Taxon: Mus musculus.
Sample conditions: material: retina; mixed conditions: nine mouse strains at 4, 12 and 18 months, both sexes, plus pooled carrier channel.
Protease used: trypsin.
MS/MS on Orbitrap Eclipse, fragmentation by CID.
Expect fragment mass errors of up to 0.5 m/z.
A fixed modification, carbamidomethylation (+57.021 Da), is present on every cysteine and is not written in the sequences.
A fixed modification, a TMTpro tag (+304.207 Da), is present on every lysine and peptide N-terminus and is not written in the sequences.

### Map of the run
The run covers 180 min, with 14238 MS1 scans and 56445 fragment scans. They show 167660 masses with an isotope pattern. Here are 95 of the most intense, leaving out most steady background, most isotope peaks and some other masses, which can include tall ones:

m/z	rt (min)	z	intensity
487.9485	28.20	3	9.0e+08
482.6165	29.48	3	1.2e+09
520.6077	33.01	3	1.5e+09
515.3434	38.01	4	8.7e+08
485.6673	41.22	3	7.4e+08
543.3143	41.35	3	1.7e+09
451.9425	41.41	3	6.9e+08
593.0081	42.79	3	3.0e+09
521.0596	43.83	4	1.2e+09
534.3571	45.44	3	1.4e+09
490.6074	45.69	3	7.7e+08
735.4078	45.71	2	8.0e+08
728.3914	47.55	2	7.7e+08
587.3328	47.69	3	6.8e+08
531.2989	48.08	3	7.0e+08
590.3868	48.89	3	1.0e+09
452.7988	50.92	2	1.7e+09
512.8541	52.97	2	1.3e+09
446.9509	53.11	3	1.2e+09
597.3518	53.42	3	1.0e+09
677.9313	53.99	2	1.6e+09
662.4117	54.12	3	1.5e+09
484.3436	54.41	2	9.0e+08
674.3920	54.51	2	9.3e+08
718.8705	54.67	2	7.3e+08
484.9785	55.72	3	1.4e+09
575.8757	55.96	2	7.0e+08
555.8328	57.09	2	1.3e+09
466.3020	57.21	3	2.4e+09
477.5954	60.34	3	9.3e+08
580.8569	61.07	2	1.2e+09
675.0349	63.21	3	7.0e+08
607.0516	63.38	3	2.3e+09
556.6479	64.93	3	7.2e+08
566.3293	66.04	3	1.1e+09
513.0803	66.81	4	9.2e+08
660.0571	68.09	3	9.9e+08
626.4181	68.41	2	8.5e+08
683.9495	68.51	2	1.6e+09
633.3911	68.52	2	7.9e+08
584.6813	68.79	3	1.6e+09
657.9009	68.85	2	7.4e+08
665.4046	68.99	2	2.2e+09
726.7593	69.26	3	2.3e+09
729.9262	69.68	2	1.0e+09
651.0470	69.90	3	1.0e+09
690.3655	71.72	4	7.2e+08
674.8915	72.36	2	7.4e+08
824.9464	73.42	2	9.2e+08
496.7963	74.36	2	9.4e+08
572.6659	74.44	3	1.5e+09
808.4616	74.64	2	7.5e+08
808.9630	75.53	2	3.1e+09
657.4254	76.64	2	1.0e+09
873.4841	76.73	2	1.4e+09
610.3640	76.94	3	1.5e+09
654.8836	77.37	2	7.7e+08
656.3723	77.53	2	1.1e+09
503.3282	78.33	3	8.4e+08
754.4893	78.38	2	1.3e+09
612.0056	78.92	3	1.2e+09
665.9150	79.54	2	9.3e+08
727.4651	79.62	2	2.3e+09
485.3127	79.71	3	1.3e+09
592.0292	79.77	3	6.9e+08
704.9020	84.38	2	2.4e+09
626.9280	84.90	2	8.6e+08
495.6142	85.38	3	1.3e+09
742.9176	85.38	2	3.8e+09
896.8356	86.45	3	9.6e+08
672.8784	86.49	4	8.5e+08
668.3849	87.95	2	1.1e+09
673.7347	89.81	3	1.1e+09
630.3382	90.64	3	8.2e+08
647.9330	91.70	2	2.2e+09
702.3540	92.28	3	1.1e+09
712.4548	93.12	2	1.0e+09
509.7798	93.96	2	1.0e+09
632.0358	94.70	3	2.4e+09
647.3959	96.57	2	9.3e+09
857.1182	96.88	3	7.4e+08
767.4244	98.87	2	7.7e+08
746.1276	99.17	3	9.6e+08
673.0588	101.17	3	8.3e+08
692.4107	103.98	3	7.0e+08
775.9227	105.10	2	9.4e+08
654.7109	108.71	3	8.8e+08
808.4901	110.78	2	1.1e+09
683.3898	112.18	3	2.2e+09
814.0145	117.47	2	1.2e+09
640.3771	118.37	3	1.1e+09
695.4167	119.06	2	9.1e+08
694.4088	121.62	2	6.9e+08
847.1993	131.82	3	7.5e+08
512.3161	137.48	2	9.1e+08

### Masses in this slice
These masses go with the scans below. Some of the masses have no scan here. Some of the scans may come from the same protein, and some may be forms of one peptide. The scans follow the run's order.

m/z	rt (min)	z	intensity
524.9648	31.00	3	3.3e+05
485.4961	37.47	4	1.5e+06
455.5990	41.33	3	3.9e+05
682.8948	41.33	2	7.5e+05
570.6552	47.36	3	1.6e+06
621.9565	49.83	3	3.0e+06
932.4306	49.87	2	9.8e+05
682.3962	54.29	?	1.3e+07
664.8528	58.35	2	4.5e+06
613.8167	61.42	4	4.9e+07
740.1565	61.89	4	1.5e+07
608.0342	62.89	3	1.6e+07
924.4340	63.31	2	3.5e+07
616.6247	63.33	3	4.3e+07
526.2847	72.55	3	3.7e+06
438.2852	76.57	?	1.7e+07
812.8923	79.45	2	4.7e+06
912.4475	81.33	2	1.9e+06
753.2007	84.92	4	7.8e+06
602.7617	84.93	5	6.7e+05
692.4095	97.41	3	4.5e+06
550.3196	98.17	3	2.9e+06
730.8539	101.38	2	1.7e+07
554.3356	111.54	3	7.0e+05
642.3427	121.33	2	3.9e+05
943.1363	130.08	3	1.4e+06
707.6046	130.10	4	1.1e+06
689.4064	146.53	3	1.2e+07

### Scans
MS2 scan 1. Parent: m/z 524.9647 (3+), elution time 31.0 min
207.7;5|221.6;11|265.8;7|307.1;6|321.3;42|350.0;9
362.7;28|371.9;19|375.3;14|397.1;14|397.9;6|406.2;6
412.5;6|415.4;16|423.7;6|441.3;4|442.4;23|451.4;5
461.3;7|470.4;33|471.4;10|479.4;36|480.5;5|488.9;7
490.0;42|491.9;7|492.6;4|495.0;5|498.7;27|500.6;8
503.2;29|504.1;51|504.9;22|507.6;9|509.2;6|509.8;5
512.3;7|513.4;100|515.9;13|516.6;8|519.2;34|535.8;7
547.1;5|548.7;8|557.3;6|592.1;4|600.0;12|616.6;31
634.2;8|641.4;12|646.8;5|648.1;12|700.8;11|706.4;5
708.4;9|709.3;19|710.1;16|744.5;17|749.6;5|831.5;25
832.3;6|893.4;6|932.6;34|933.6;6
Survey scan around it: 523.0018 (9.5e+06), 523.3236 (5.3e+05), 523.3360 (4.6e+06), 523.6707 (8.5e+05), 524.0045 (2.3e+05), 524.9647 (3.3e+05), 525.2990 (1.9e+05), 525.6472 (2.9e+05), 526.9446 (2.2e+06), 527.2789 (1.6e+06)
Annotated peaks:
b2: 513.4
b3++: 321.3
b6++: 479.4
p-H2O+++: 519.2
y8: 932.6
b6-H2O++: 470.4
y7: 831.5
b1: 442.4
b4++: 371.9
y6: 744.5
b5++: 415.4
y3: 375.3
b8++: 600.0
b3: 641.4
b7++: 535.8
y8 13C: 933.6
Call: HAQTSQIQSIR
Est. probability: 99%
Also possible: -

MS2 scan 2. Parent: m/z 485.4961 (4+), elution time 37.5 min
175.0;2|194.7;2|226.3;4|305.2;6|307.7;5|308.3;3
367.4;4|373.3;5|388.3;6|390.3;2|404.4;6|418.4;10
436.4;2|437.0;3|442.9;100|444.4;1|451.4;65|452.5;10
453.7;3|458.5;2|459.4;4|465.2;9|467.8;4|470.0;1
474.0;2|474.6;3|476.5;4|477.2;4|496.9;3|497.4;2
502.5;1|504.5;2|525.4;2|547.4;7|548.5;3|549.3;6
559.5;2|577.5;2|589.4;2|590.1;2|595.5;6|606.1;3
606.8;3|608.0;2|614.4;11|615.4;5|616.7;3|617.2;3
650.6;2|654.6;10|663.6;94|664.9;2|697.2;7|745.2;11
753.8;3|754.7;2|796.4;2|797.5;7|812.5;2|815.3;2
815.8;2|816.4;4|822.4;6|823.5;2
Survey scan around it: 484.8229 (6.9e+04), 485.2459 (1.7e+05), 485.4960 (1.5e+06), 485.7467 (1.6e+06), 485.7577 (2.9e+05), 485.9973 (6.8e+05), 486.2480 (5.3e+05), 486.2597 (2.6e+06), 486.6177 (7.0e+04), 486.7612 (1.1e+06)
Annotated peaks:
b9+++: 442.9
b9++: 663.6
y1: 451.4
y2: 614.4
b10++: 745.2
b1: 418.4
b9-H2O++: 654.6
y1 13C: 452.5
y9+++: 465.2
b2: 547.4
b4: 822.4
y2 13C: 615.4
b2 13C: 548.5
y7++: 559.5
b4 13C: 823.5
Call: LECDHHGGDYK
Est. probability: 99%
Also possible: -

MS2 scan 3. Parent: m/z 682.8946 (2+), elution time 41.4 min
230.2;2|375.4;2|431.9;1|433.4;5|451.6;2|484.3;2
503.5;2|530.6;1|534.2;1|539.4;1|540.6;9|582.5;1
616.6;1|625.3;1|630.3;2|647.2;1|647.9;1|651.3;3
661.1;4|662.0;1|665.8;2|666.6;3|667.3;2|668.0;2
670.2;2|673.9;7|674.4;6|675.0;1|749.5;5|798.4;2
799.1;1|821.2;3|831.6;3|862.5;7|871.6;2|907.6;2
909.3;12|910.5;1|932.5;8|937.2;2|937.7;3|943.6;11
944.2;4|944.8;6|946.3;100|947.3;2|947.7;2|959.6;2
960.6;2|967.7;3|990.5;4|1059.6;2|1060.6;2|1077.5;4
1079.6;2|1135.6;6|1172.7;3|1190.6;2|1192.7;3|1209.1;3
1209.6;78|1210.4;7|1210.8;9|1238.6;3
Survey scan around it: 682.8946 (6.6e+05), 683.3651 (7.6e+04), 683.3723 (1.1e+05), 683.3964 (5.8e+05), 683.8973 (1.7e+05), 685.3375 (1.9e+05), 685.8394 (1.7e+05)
Against scan 1, this peptide measures about 208.10 Da lighter. Shared peaks include scan 1's y7 and y8. Shifted by that mass: scan 1's b3 to 433.4 (b1 here).
Annotated peaks:
y8: 932.5
p-H2O++: 673.9
b5: 862.5
b4: 749.5
b1: 433.4
b7: 1077.5
b6: 990.5
y7: 831.6
b8-H2O: 1172.7
b8: 1190.6
b7-NH3: 1060.6
b7-H2O: 1059.6
Call: QTSQIQSIR
Est. probability: 90%
Also possible: -

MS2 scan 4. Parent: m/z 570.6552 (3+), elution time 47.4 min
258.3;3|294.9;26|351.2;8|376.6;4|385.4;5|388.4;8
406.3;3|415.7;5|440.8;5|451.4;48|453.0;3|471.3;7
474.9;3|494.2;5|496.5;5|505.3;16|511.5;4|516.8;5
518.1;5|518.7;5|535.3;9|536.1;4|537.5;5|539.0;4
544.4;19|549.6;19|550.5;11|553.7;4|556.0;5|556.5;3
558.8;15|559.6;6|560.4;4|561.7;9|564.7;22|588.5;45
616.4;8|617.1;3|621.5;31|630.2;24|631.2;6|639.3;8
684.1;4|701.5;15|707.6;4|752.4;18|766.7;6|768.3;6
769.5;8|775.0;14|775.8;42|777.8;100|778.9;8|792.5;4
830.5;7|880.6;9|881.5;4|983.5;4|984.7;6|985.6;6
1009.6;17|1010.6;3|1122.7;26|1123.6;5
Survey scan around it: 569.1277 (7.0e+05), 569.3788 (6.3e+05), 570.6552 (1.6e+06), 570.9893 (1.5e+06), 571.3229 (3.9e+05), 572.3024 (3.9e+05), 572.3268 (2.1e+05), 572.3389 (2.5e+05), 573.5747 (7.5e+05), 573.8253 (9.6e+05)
Annotated peaks:
y1: 451.4
y2: 588.5
b3 or b8-H2O++: 621.5
b7: 1122.7
y2++: 294.9
b8++: 630.2
p-H2O+++: 564.7
b4: 752.4
b6: 1009.6
b6++: 505.3
y3: 701.5
b5: 880.6
b7++: 561.7
b7 13C: 1123.6
b5++: 440.8
b5 13C: 881.5
b1: 406.3
b6 13C: 1010.6
Call: TSQMQELHK
Est. probability: 99%
Also possible: -

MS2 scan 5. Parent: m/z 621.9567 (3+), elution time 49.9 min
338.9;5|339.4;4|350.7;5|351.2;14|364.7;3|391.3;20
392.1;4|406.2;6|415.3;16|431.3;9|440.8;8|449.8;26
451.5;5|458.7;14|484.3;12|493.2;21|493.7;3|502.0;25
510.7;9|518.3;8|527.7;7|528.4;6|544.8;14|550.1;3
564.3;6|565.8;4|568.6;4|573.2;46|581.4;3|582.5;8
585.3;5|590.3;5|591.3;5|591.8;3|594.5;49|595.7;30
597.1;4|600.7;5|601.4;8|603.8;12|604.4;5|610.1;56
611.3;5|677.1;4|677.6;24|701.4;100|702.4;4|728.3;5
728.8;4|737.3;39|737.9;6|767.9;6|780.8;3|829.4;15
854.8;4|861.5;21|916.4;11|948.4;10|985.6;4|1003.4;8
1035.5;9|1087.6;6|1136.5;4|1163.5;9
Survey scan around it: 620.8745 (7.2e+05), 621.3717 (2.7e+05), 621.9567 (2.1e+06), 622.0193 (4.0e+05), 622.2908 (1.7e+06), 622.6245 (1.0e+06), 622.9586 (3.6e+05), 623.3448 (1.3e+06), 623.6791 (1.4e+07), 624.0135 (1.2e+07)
Annotated peaks:
y6: 701.4
b7-H2O++: 573.2
b10++: 737.3
y7: 861.5
b6-H2O++: 493.2
y3: 391.3
b4++: 415.3
b4: 829.4
y6++: 351.2
b5: 916.4
y8: 948.4
y9: 1035.5
b7: 1163.5
y7++: 431.3
b6: 1003.4
b7++: 582.5
y9++: 518.3
y5: 604.4
y10: 1136.5
y6 13C: 702.4
y3 13C: 392.1
b2: 581.4
Call: M(+15.99)EFTSSCPNVSER
Est. probability: 99%
Also possible: -

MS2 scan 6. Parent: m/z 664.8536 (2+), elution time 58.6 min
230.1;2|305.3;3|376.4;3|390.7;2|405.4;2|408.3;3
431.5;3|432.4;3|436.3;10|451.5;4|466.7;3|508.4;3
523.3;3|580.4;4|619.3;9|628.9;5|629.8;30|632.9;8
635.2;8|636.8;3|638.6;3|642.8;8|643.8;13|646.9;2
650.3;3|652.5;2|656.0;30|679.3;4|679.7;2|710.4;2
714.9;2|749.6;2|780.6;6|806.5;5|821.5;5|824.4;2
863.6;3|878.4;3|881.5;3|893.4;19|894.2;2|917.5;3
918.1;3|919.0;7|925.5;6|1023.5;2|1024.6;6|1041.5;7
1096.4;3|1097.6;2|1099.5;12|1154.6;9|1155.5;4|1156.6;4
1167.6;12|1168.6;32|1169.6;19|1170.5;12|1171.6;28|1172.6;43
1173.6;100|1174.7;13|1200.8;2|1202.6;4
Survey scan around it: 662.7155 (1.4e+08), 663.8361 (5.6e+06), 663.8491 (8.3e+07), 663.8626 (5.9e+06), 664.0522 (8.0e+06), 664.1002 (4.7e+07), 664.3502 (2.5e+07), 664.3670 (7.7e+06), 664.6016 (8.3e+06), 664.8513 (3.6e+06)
Annotated peaks:
p-H2O++: 656.0
y8: 893.4
b1: 436.3
b8: 1154.6
b7: 1041.5
y7: 806.5
b3: 580.4
b4: 679.3
b8 13C: 1155.5
y5: 650.3
a1: 408.3
b6: 881.5
b2: 523.3
b7-H2O: 1023.5
Call: MSGVTTCLR
Est. probability: 99%
Also possible: -

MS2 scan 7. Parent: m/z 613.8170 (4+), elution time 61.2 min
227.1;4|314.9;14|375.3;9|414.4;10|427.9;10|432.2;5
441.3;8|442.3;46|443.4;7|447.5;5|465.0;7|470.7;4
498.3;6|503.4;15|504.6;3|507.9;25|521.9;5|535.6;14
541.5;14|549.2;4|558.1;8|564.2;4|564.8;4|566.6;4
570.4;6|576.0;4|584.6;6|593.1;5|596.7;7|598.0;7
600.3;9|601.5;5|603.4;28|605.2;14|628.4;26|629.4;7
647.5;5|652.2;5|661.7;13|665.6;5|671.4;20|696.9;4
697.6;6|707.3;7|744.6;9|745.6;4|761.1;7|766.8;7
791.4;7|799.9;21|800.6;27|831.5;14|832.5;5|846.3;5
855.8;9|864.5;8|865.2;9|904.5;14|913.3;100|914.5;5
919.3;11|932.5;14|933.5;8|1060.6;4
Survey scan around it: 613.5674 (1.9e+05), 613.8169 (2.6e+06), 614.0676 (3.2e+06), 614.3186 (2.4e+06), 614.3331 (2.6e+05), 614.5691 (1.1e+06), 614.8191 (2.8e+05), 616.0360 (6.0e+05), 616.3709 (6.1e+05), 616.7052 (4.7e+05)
Compared with scan 1, this peptide measures about 879.37 Da heavier. The peaks in common include that scan's b1, y3, y6, y7 and y8. Shifted by that mass, divided by the ion's charge: scan 1's b3++ to 761.1 (b10++ here), b6++ to 919.3 (b13++ here).
Annotated peaks:
y16++: 913.3
b1: 442.3
b2: 628.4
b10+++: 507.9
y14++: 799.9
y17+++: 671.4
y4: 503.4
y8: 932.5
b2++: 314.9
b11+++: 541.5
y7: 831.5
b13++: 919.3
a1: 414.4
b4++: 427.9
y6: 744.6
a2: 600.3
y3: 375.3
y15++: 864.5
y8 13C: 933.5
b2 13C: 629.4
b1 13C: 443.4
b10++: 761.1
y7 13C: 832.5
b9++: 696.9
y10++: 566.6
y9: 1060.6
y6 13C: 745.6
Call: HWPEWGSHAQTSQIQSIR
Est. probability: 99%
Also possible: -

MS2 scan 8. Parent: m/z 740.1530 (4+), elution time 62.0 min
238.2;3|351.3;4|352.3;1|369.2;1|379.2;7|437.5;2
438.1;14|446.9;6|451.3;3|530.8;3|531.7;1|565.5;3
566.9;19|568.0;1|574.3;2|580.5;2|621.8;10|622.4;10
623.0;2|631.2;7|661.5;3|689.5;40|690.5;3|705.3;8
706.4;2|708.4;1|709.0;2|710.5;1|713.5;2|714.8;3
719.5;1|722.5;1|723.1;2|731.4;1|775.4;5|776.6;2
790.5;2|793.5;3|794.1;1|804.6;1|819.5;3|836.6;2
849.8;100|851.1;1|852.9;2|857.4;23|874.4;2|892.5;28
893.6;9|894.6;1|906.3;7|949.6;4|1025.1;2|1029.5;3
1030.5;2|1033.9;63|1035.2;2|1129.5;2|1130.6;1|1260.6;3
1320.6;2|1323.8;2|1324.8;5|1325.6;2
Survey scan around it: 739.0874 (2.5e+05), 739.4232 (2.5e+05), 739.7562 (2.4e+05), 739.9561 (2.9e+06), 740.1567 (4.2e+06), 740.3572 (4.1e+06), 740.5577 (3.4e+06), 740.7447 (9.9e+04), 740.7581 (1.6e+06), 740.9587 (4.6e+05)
Annotated peaks:
y10++: 849.8
y14++: 1033.9
y14+++: 689.5
b7: 892.5
y10+++: 566.9
b11-H2O++: 621.8
b7 13C: 893.6
b11++: 631.2
y11++: 906.3
b6-H2O: 775.4
y1: 451.3
b6: 793.5
b11: 1260.6
b10-H2O++: 565.5
b6-H2O 13C: 776.6
Call: GEGGTSVPASLPGGSKEEEEK
Est. probability: 99%
Also possible: -

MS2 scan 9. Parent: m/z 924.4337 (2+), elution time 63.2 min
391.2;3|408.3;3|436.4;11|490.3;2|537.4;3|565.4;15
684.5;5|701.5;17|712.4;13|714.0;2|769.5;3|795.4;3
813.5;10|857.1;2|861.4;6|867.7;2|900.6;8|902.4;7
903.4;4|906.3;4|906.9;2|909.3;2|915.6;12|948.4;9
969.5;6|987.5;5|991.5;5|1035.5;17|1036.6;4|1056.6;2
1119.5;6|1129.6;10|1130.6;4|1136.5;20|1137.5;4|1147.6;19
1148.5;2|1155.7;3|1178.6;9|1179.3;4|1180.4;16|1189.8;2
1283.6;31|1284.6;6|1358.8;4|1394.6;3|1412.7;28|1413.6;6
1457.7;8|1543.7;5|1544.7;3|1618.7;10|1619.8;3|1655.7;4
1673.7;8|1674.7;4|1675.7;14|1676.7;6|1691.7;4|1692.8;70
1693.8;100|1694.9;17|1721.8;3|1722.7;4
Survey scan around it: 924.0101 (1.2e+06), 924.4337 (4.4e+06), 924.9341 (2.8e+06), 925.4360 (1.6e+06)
Against scan 5, this peptide measures about 16.00 Da lighter. Recurring here: scan 5's y3, y6, y7, y8, y9 and y10. Moved by the same mass: scan 5's b2 to 565.4, b4 to 813.5, b5 to 900.6, b6 to 987.5, b7 to 1147.6.
Annotated peaks:
y11: 1283.6
y12: 1412.7
y10: 1136.5
b7: 1147.6
y6: 701.5
y9: 1035.5
b2: 565.4
b3: 712.4
p-H2O++: 915.6
b1: 436.4
b4: 813.5
b7-H2O: 1129.6
y8: 948.4
b5: 900.6
b12: 1673.7
b10: 1457.7
y12 13C: 1413.6
y11 13C: 1284.6
y7: 861.4
b6-H2O: 969.5
b6: 987.5
y9 13C: 1036.6
b12 13C: 1674.7
y10 13C: 1137.5
b9: 1358.8
y3: 391.2
a2: 537.4
y12-H2O: 1394.6
b4-H2O: 795.4
a1: 408.3
y4: 490.3
b7 13C: 1148.5
Call: MEFTSSCPNVSER
Est. probability: 99%
Also possible: -

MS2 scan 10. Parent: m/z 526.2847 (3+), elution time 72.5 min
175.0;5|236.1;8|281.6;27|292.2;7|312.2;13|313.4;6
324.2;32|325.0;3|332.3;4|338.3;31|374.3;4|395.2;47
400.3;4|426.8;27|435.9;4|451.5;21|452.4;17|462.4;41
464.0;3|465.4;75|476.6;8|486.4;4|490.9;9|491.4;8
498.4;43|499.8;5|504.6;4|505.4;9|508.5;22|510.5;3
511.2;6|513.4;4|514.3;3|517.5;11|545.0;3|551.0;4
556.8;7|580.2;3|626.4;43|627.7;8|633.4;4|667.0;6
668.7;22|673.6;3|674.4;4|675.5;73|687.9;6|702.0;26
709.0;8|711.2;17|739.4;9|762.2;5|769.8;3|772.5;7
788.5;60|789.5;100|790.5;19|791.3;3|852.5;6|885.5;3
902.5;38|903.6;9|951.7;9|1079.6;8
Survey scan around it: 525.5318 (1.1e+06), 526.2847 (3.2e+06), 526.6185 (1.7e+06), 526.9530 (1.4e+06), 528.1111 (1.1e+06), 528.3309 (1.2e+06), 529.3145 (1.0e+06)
Annotated peaks:
y5: 789.5
b1: 465.4
b3: 675.5
b4: 788.5
b4++ or y5++: 395.2
y3: 498.4
y4: 626.4
y6: 902.5
b3++: 338.3
b8++: 702.0
y7++: 508.5
y5 13C: 790.5
y2: 312.2
y6 13C: 903.6
b5: 951.7
b5++: 476.6
b6: 1079.6
y8++: 556.8
b7++: 633.4
Call: CPLLYQWHR
Est. probability: 99%
Also possible: -

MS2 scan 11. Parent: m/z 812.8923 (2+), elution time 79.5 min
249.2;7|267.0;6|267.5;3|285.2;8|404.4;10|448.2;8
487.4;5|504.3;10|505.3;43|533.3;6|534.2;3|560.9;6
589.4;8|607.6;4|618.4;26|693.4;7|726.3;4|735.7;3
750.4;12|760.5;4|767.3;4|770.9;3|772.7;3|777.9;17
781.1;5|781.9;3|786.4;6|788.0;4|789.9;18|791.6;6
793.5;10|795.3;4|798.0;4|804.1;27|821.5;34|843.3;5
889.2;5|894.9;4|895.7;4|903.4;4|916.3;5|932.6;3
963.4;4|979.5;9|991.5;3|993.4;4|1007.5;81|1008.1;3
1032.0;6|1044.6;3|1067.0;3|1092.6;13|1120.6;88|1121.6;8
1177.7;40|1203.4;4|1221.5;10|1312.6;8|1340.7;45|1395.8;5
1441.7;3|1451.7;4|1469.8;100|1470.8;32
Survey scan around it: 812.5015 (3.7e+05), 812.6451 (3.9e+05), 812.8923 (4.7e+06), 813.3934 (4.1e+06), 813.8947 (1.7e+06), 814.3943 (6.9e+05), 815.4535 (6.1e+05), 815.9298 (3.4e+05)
Annotated peaks:
b10: 1469.8
b7: 1120.6
b6: 1007.5
b9: 1340.7
y4 or a2: 505.3
b8: 1177.7
b5: 821.5
b10 13C: 1470.8
p-H2O++: 804.1
y5: 618.4
y9 or a7: 1092.6
b4: 750.4
b1: 404.4
a5: 793.5
y10: 1221.5
a6: 979.5
y2: 285.2
b7 13C: 1121.6
y3: 448.2
b3: 693.4
b2: 533.3
y6-H2O: 786.4
b10-H2O: 1451.7
y8: 932.6
Call: VECGAWIGYEH
Est. probability: 99%
Also possible: -

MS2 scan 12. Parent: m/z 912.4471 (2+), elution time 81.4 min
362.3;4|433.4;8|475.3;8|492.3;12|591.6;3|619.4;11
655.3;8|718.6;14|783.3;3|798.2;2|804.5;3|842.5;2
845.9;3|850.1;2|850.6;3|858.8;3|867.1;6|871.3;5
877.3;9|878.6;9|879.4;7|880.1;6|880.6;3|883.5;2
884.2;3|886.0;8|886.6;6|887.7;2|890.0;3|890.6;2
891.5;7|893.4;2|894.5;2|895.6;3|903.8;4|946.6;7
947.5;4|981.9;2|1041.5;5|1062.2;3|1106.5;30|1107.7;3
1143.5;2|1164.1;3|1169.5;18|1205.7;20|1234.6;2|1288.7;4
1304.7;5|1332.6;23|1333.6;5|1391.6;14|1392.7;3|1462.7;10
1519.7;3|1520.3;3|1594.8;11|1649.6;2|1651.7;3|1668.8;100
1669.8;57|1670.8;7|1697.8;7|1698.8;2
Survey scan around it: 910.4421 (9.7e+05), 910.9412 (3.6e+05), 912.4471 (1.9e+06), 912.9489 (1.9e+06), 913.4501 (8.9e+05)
Annotated peaks:
y8: 1106.5
b8: 1332.6
y9: 1205.7
b7: 1169.5
b4: 718.6
y10: 1391.6
y4: 492.3
b3: 619.4
y11: 1462.7
b5: 878.6
b2: 433.4
y4-NH3: 475.3
y5: 655.3
y7: 946.6
b6: 1041.5
a8: 1304.7
b8 13C: 1333.6
b1: 362.3
y7 13C: 947.5
a5: 850.6
y6: 783.3
a3: 591.6
y10 13C: 1392.7
y8 13C: 1107.7
b11: 1649.6
Call: GAWVCYQYPGYR
Est. probability: 99%
Also possible: -

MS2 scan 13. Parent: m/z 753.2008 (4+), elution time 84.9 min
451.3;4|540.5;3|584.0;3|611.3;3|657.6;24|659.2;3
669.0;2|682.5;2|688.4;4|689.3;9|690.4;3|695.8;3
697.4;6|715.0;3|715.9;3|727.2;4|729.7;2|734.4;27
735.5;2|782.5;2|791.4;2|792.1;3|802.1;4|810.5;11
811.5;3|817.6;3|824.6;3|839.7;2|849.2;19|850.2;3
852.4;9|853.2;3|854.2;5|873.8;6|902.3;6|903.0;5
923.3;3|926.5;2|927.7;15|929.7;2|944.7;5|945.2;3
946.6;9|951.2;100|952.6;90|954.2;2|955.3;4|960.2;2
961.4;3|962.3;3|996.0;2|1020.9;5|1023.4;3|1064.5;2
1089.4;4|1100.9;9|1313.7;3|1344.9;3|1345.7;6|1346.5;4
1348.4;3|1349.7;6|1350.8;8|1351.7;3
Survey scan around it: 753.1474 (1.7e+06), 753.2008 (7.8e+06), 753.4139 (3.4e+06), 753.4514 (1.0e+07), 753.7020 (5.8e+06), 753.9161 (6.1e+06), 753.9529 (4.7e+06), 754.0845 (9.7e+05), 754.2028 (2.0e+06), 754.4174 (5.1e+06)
Annotated peaks:
b12++: 951.2
y11+++: 734.4
y6++: 657.6
b10++: 849.2
b5: 810.5
y11++: 1100.9
b4: 697.4
y1: 451.3
b8++: 727.2
y6: 1313.7
b5 13C: 811.5
Call: STGFIPIKEDFGPEKK
Est. probability: 99%
Also possible: -

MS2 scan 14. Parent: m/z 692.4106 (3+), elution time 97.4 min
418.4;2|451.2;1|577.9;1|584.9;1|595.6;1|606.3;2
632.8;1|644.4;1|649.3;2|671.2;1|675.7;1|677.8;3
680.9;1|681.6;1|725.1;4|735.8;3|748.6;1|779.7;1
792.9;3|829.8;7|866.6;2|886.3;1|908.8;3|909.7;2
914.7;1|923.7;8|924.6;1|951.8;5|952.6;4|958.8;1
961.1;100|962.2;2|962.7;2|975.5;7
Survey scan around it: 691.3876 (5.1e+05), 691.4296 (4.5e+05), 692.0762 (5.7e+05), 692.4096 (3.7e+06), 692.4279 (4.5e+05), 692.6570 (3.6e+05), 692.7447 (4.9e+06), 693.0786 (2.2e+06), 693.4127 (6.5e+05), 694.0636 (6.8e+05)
Annotated peaks:
y11++: 829.8
b5: 908.8
b8++: 792.9
y8++: 649.3
b1: 418.4
b5 13C: 909.7
Call: ITIFEKENFIGR
Est. probability: 90%
Also possible: -

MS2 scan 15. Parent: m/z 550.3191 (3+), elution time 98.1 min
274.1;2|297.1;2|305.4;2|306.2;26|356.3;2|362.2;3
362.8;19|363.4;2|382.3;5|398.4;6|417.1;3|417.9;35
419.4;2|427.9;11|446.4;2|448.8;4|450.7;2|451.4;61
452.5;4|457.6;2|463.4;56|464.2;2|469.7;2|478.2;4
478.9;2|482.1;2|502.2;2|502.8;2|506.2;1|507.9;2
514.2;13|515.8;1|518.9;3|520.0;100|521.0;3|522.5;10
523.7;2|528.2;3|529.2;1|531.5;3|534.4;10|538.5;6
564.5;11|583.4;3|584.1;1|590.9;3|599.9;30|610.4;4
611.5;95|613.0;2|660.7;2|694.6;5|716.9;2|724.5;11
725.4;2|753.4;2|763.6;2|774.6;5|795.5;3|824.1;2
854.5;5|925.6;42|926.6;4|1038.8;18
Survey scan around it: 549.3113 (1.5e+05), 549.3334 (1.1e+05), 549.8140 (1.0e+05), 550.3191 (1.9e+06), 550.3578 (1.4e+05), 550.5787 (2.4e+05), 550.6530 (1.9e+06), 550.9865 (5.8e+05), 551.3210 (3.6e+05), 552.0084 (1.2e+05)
Annotated peaks:
b6++: 520.0
y2: 611.5
y1: 451.4
b5++: 463.4
b5: 925.6
b7++: 599.9
y2++: 306.2
y3++: 362.8
b6: 1038.8
b4++: 427.9
y3: 724.5
y4++: 398.4
b4: 854.5
b3: 694.6
y5++: 478.2
b5 13C: 926.6
y1 13C: 452.5
b7-H2O++: 590.9
y4: 795.5
b2: 531.5
y3 13C: 725.4
Call: LLYCALCK
Est. probability: 99%
Also possible: -

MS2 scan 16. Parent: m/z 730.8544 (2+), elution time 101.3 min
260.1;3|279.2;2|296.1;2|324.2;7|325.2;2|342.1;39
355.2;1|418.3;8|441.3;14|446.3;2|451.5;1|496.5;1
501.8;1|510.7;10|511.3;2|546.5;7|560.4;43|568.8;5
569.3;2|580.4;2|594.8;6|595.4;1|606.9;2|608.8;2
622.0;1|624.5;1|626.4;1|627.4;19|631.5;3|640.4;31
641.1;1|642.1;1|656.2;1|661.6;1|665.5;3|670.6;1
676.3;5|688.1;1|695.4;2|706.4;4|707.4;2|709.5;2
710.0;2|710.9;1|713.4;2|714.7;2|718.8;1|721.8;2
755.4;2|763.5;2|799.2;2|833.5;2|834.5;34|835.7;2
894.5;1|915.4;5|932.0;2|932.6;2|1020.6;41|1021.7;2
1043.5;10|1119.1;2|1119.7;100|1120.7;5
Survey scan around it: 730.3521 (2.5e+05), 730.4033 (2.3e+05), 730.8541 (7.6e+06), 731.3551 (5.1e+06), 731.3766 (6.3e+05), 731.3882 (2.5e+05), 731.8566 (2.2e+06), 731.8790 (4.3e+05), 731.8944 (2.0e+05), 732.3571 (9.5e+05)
Annotated peaks:
b7: 1119.7
b6: 1020.6
y2: 342.1
b5: 834.5
y4: 627.4
y3: 441.3
y8: 1043.5
b1: 418.3
y2-H2O: 324.2
b2: 546.5
b7 13C: 1120.7
y7: 915.4
b3: 706.4
b6 13C: 1021.7
b5 13C: 835.7
b3 13C: 707.4
Call: IQCGAWVCY
Est. probability: 99%
Also possible: -

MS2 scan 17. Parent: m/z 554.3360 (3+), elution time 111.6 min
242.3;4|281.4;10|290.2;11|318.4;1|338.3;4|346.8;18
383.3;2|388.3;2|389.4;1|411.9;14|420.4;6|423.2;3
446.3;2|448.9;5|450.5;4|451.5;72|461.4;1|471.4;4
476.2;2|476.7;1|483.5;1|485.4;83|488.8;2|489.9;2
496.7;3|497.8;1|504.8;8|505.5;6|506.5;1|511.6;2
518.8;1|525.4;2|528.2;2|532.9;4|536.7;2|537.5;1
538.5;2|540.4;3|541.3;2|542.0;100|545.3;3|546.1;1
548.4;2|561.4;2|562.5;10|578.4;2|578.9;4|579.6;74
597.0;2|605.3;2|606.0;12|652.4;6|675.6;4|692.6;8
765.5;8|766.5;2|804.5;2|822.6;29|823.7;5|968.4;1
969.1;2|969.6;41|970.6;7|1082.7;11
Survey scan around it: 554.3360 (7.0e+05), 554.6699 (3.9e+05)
Annotated peaks:
b7++: 542.0
b6++: 485.4
y2: 579.6
y1: 451.5
b6: 969.6
b5: 822.6
y3++: 346.8
b5++: 411.9
b8++: 606.0
b7: 1082.7
y2++: 290.2
y2-H2O++: 281.4
y2-NH3: 562.5
y3: 692.6
b4: 765.5
b6 13C: 970.6
b3: 652.4
y4++: 420.4
b5 13C: 823.7
y5++: 448.9
b7-H2O++: 532.9
p-H2O+++: 548.4
b4 13C: 766.5
Call: AFELGFLQK
Est. probability: 99%
Also possible: -

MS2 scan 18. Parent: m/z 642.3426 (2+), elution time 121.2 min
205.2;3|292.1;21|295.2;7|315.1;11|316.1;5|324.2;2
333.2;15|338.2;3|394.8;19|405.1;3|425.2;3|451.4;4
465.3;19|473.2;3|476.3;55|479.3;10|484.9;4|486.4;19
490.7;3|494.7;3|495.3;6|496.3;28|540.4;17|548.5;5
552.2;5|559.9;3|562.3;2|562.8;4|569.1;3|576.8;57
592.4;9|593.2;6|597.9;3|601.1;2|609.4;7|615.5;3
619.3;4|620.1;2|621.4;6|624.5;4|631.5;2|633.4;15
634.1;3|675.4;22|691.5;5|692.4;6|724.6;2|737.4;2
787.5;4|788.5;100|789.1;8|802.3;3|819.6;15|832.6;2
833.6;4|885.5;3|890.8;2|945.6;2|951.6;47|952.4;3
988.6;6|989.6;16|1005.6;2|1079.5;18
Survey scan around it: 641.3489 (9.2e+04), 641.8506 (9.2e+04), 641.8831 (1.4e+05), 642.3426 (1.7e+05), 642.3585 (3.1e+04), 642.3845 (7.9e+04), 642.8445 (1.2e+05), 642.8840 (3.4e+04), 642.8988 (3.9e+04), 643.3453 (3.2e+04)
Against scan 10, this peptide measures about 293.16 Da lighter. Shared peaks include scan 10's b1, b3, b4, b5 and b6. Moved by the same mass: scan 10's y3 to 205.2 (y1 here), y4 to 333.2 (y2 here), y5 to 496.3 (y3 here), y6 to 609.4 (y4 here).
Annotated peaks:
b4: 788.5
b5: 951.6
y3: 496.3
b3: 675.4
b1: 465.3
b6: 1079.5
y6: 819.6
p-H2O++: 633.4
y2: 333.2
y2-H2O: 315.1
y3-NH3: 479.3
y4-NH3: 592.4
y4: 609.4
y1: 205.2
b2: 562.3
Call: CPLLYQW
Est. probability: 99%
Also possible: -

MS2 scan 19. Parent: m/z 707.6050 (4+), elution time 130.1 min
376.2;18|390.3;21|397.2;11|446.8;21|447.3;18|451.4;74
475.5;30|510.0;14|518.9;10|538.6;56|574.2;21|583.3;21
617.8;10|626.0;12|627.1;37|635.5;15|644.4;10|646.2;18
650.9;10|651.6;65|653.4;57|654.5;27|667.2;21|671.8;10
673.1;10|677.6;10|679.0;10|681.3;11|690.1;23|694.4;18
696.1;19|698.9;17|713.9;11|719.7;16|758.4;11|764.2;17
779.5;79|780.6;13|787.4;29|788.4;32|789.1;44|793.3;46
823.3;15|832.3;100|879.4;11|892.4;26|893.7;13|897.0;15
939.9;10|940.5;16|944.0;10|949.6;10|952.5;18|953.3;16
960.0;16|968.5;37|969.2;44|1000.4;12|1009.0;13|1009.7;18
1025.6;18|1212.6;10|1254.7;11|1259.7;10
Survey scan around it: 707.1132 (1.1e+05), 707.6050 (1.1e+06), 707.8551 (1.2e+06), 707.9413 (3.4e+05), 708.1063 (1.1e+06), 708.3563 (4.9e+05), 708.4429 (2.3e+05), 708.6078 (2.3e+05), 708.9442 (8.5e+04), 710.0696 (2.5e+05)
Annotated peaks:
y12++: 832.3
b4: 779.5
y1: 451.4
y3: 653.4
y2: 538.6
y15++: 968.5
y11++: 788.4
b6++: 475.5
y3 13C: 654.5
b5: 892.4
b14++: 952.5
y3-H2O: 635.5
b4 13C: 780.6
b13++: 879.4
b6: 949.6
y14++: 939.9
Call: S(+79.97)PPLLGSESPYEDFLSADSK
Est. probability: 85%
Also possible: something unlisted (confidence 15%)

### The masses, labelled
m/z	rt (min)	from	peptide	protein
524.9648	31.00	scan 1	HAQTSQIQSIR	Cryba1
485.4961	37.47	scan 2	LECDHHGGDYK	Cryba1
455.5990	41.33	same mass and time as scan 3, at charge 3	QTSQIQSIR	Cryba1
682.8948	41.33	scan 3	QTSQIQSIR	Cryba1
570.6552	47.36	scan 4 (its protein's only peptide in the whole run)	TSQMQELHK	Prpf4 (rests on one peptide)
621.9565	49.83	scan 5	M(+15.99)EFTSSCPNVSER	Cryba1
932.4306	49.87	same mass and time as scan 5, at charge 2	M(+15.99)EFTSSCPNVSER	Cryba1
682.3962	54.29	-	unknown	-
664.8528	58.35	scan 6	MSGVTTCLR	Tubb4a (or a close relative)
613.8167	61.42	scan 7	HWPEWGSHAQTSQIQSIR	Cryba1
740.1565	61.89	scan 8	GEGGTSVPASLPGGSKEEEEK	Znf385a
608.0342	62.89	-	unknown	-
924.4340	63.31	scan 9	MEFTSSCPNVSER	Cryba1
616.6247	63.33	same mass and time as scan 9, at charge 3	MEFTSSCPNVSER	Cryba1
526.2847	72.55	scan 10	CPLLYQWHR	Lancl2
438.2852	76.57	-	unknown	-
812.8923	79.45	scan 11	VECGAWIGYEH	Cryba1
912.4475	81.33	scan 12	GAWVCYQYPGYR	Cryba1
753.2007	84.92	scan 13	STGFIPIKEDFGPEKK	Map1b
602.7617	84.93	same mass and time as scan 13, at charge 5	STGFIPIKEDFGPEKK	Map1b
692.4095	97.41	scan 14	ITIFEKENFIGR	Cryba1
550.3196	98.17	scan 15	LLYCALCK	Znf385a
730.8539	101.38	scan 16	IQCGAWVCY	Cryba1
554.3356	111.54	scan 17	AFELGFLQK	Lancl2
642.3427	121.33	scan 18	CPLLYQW	Lancl2
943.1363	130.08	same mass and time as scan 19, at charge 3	S(+79.97)PPLLGSESPYEDFLSADSK	Map1b
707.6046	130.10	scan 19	S(+79.97)PPLLGSESPYEDFLSADSK	Map1b
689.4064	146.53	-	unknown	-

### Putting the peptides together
- Scans 1, 2, 3, 5, 7, 9, 11, 12, 14 and 16: 9 peptides of Beta-crystallin A1 (Cryba1, P02525). These scans cover residues 29-41, 51-61, 109-120, 146-160 and 166-194 of its 198 residues.
- Scans 8 and 15: 2 peptides of Zinc finger protein 385A (Znf385a, Q8VD12). These scans cover residues 176-196 and 200-207 of its 386 residues.
- Scans 10, 17 and 18: 3 peptides of LanC-like protein 2 (Lancl2, Q9JJK2). These scans cover residues 248-256 and 441-449 of its 450 residues.
- Scans 13 and 19: 2 peptides of Microtubule-associated protein 1B (Map1b, P14873). These scans cover residues 1395-1414 and 1457-1472 of its 2464 residues.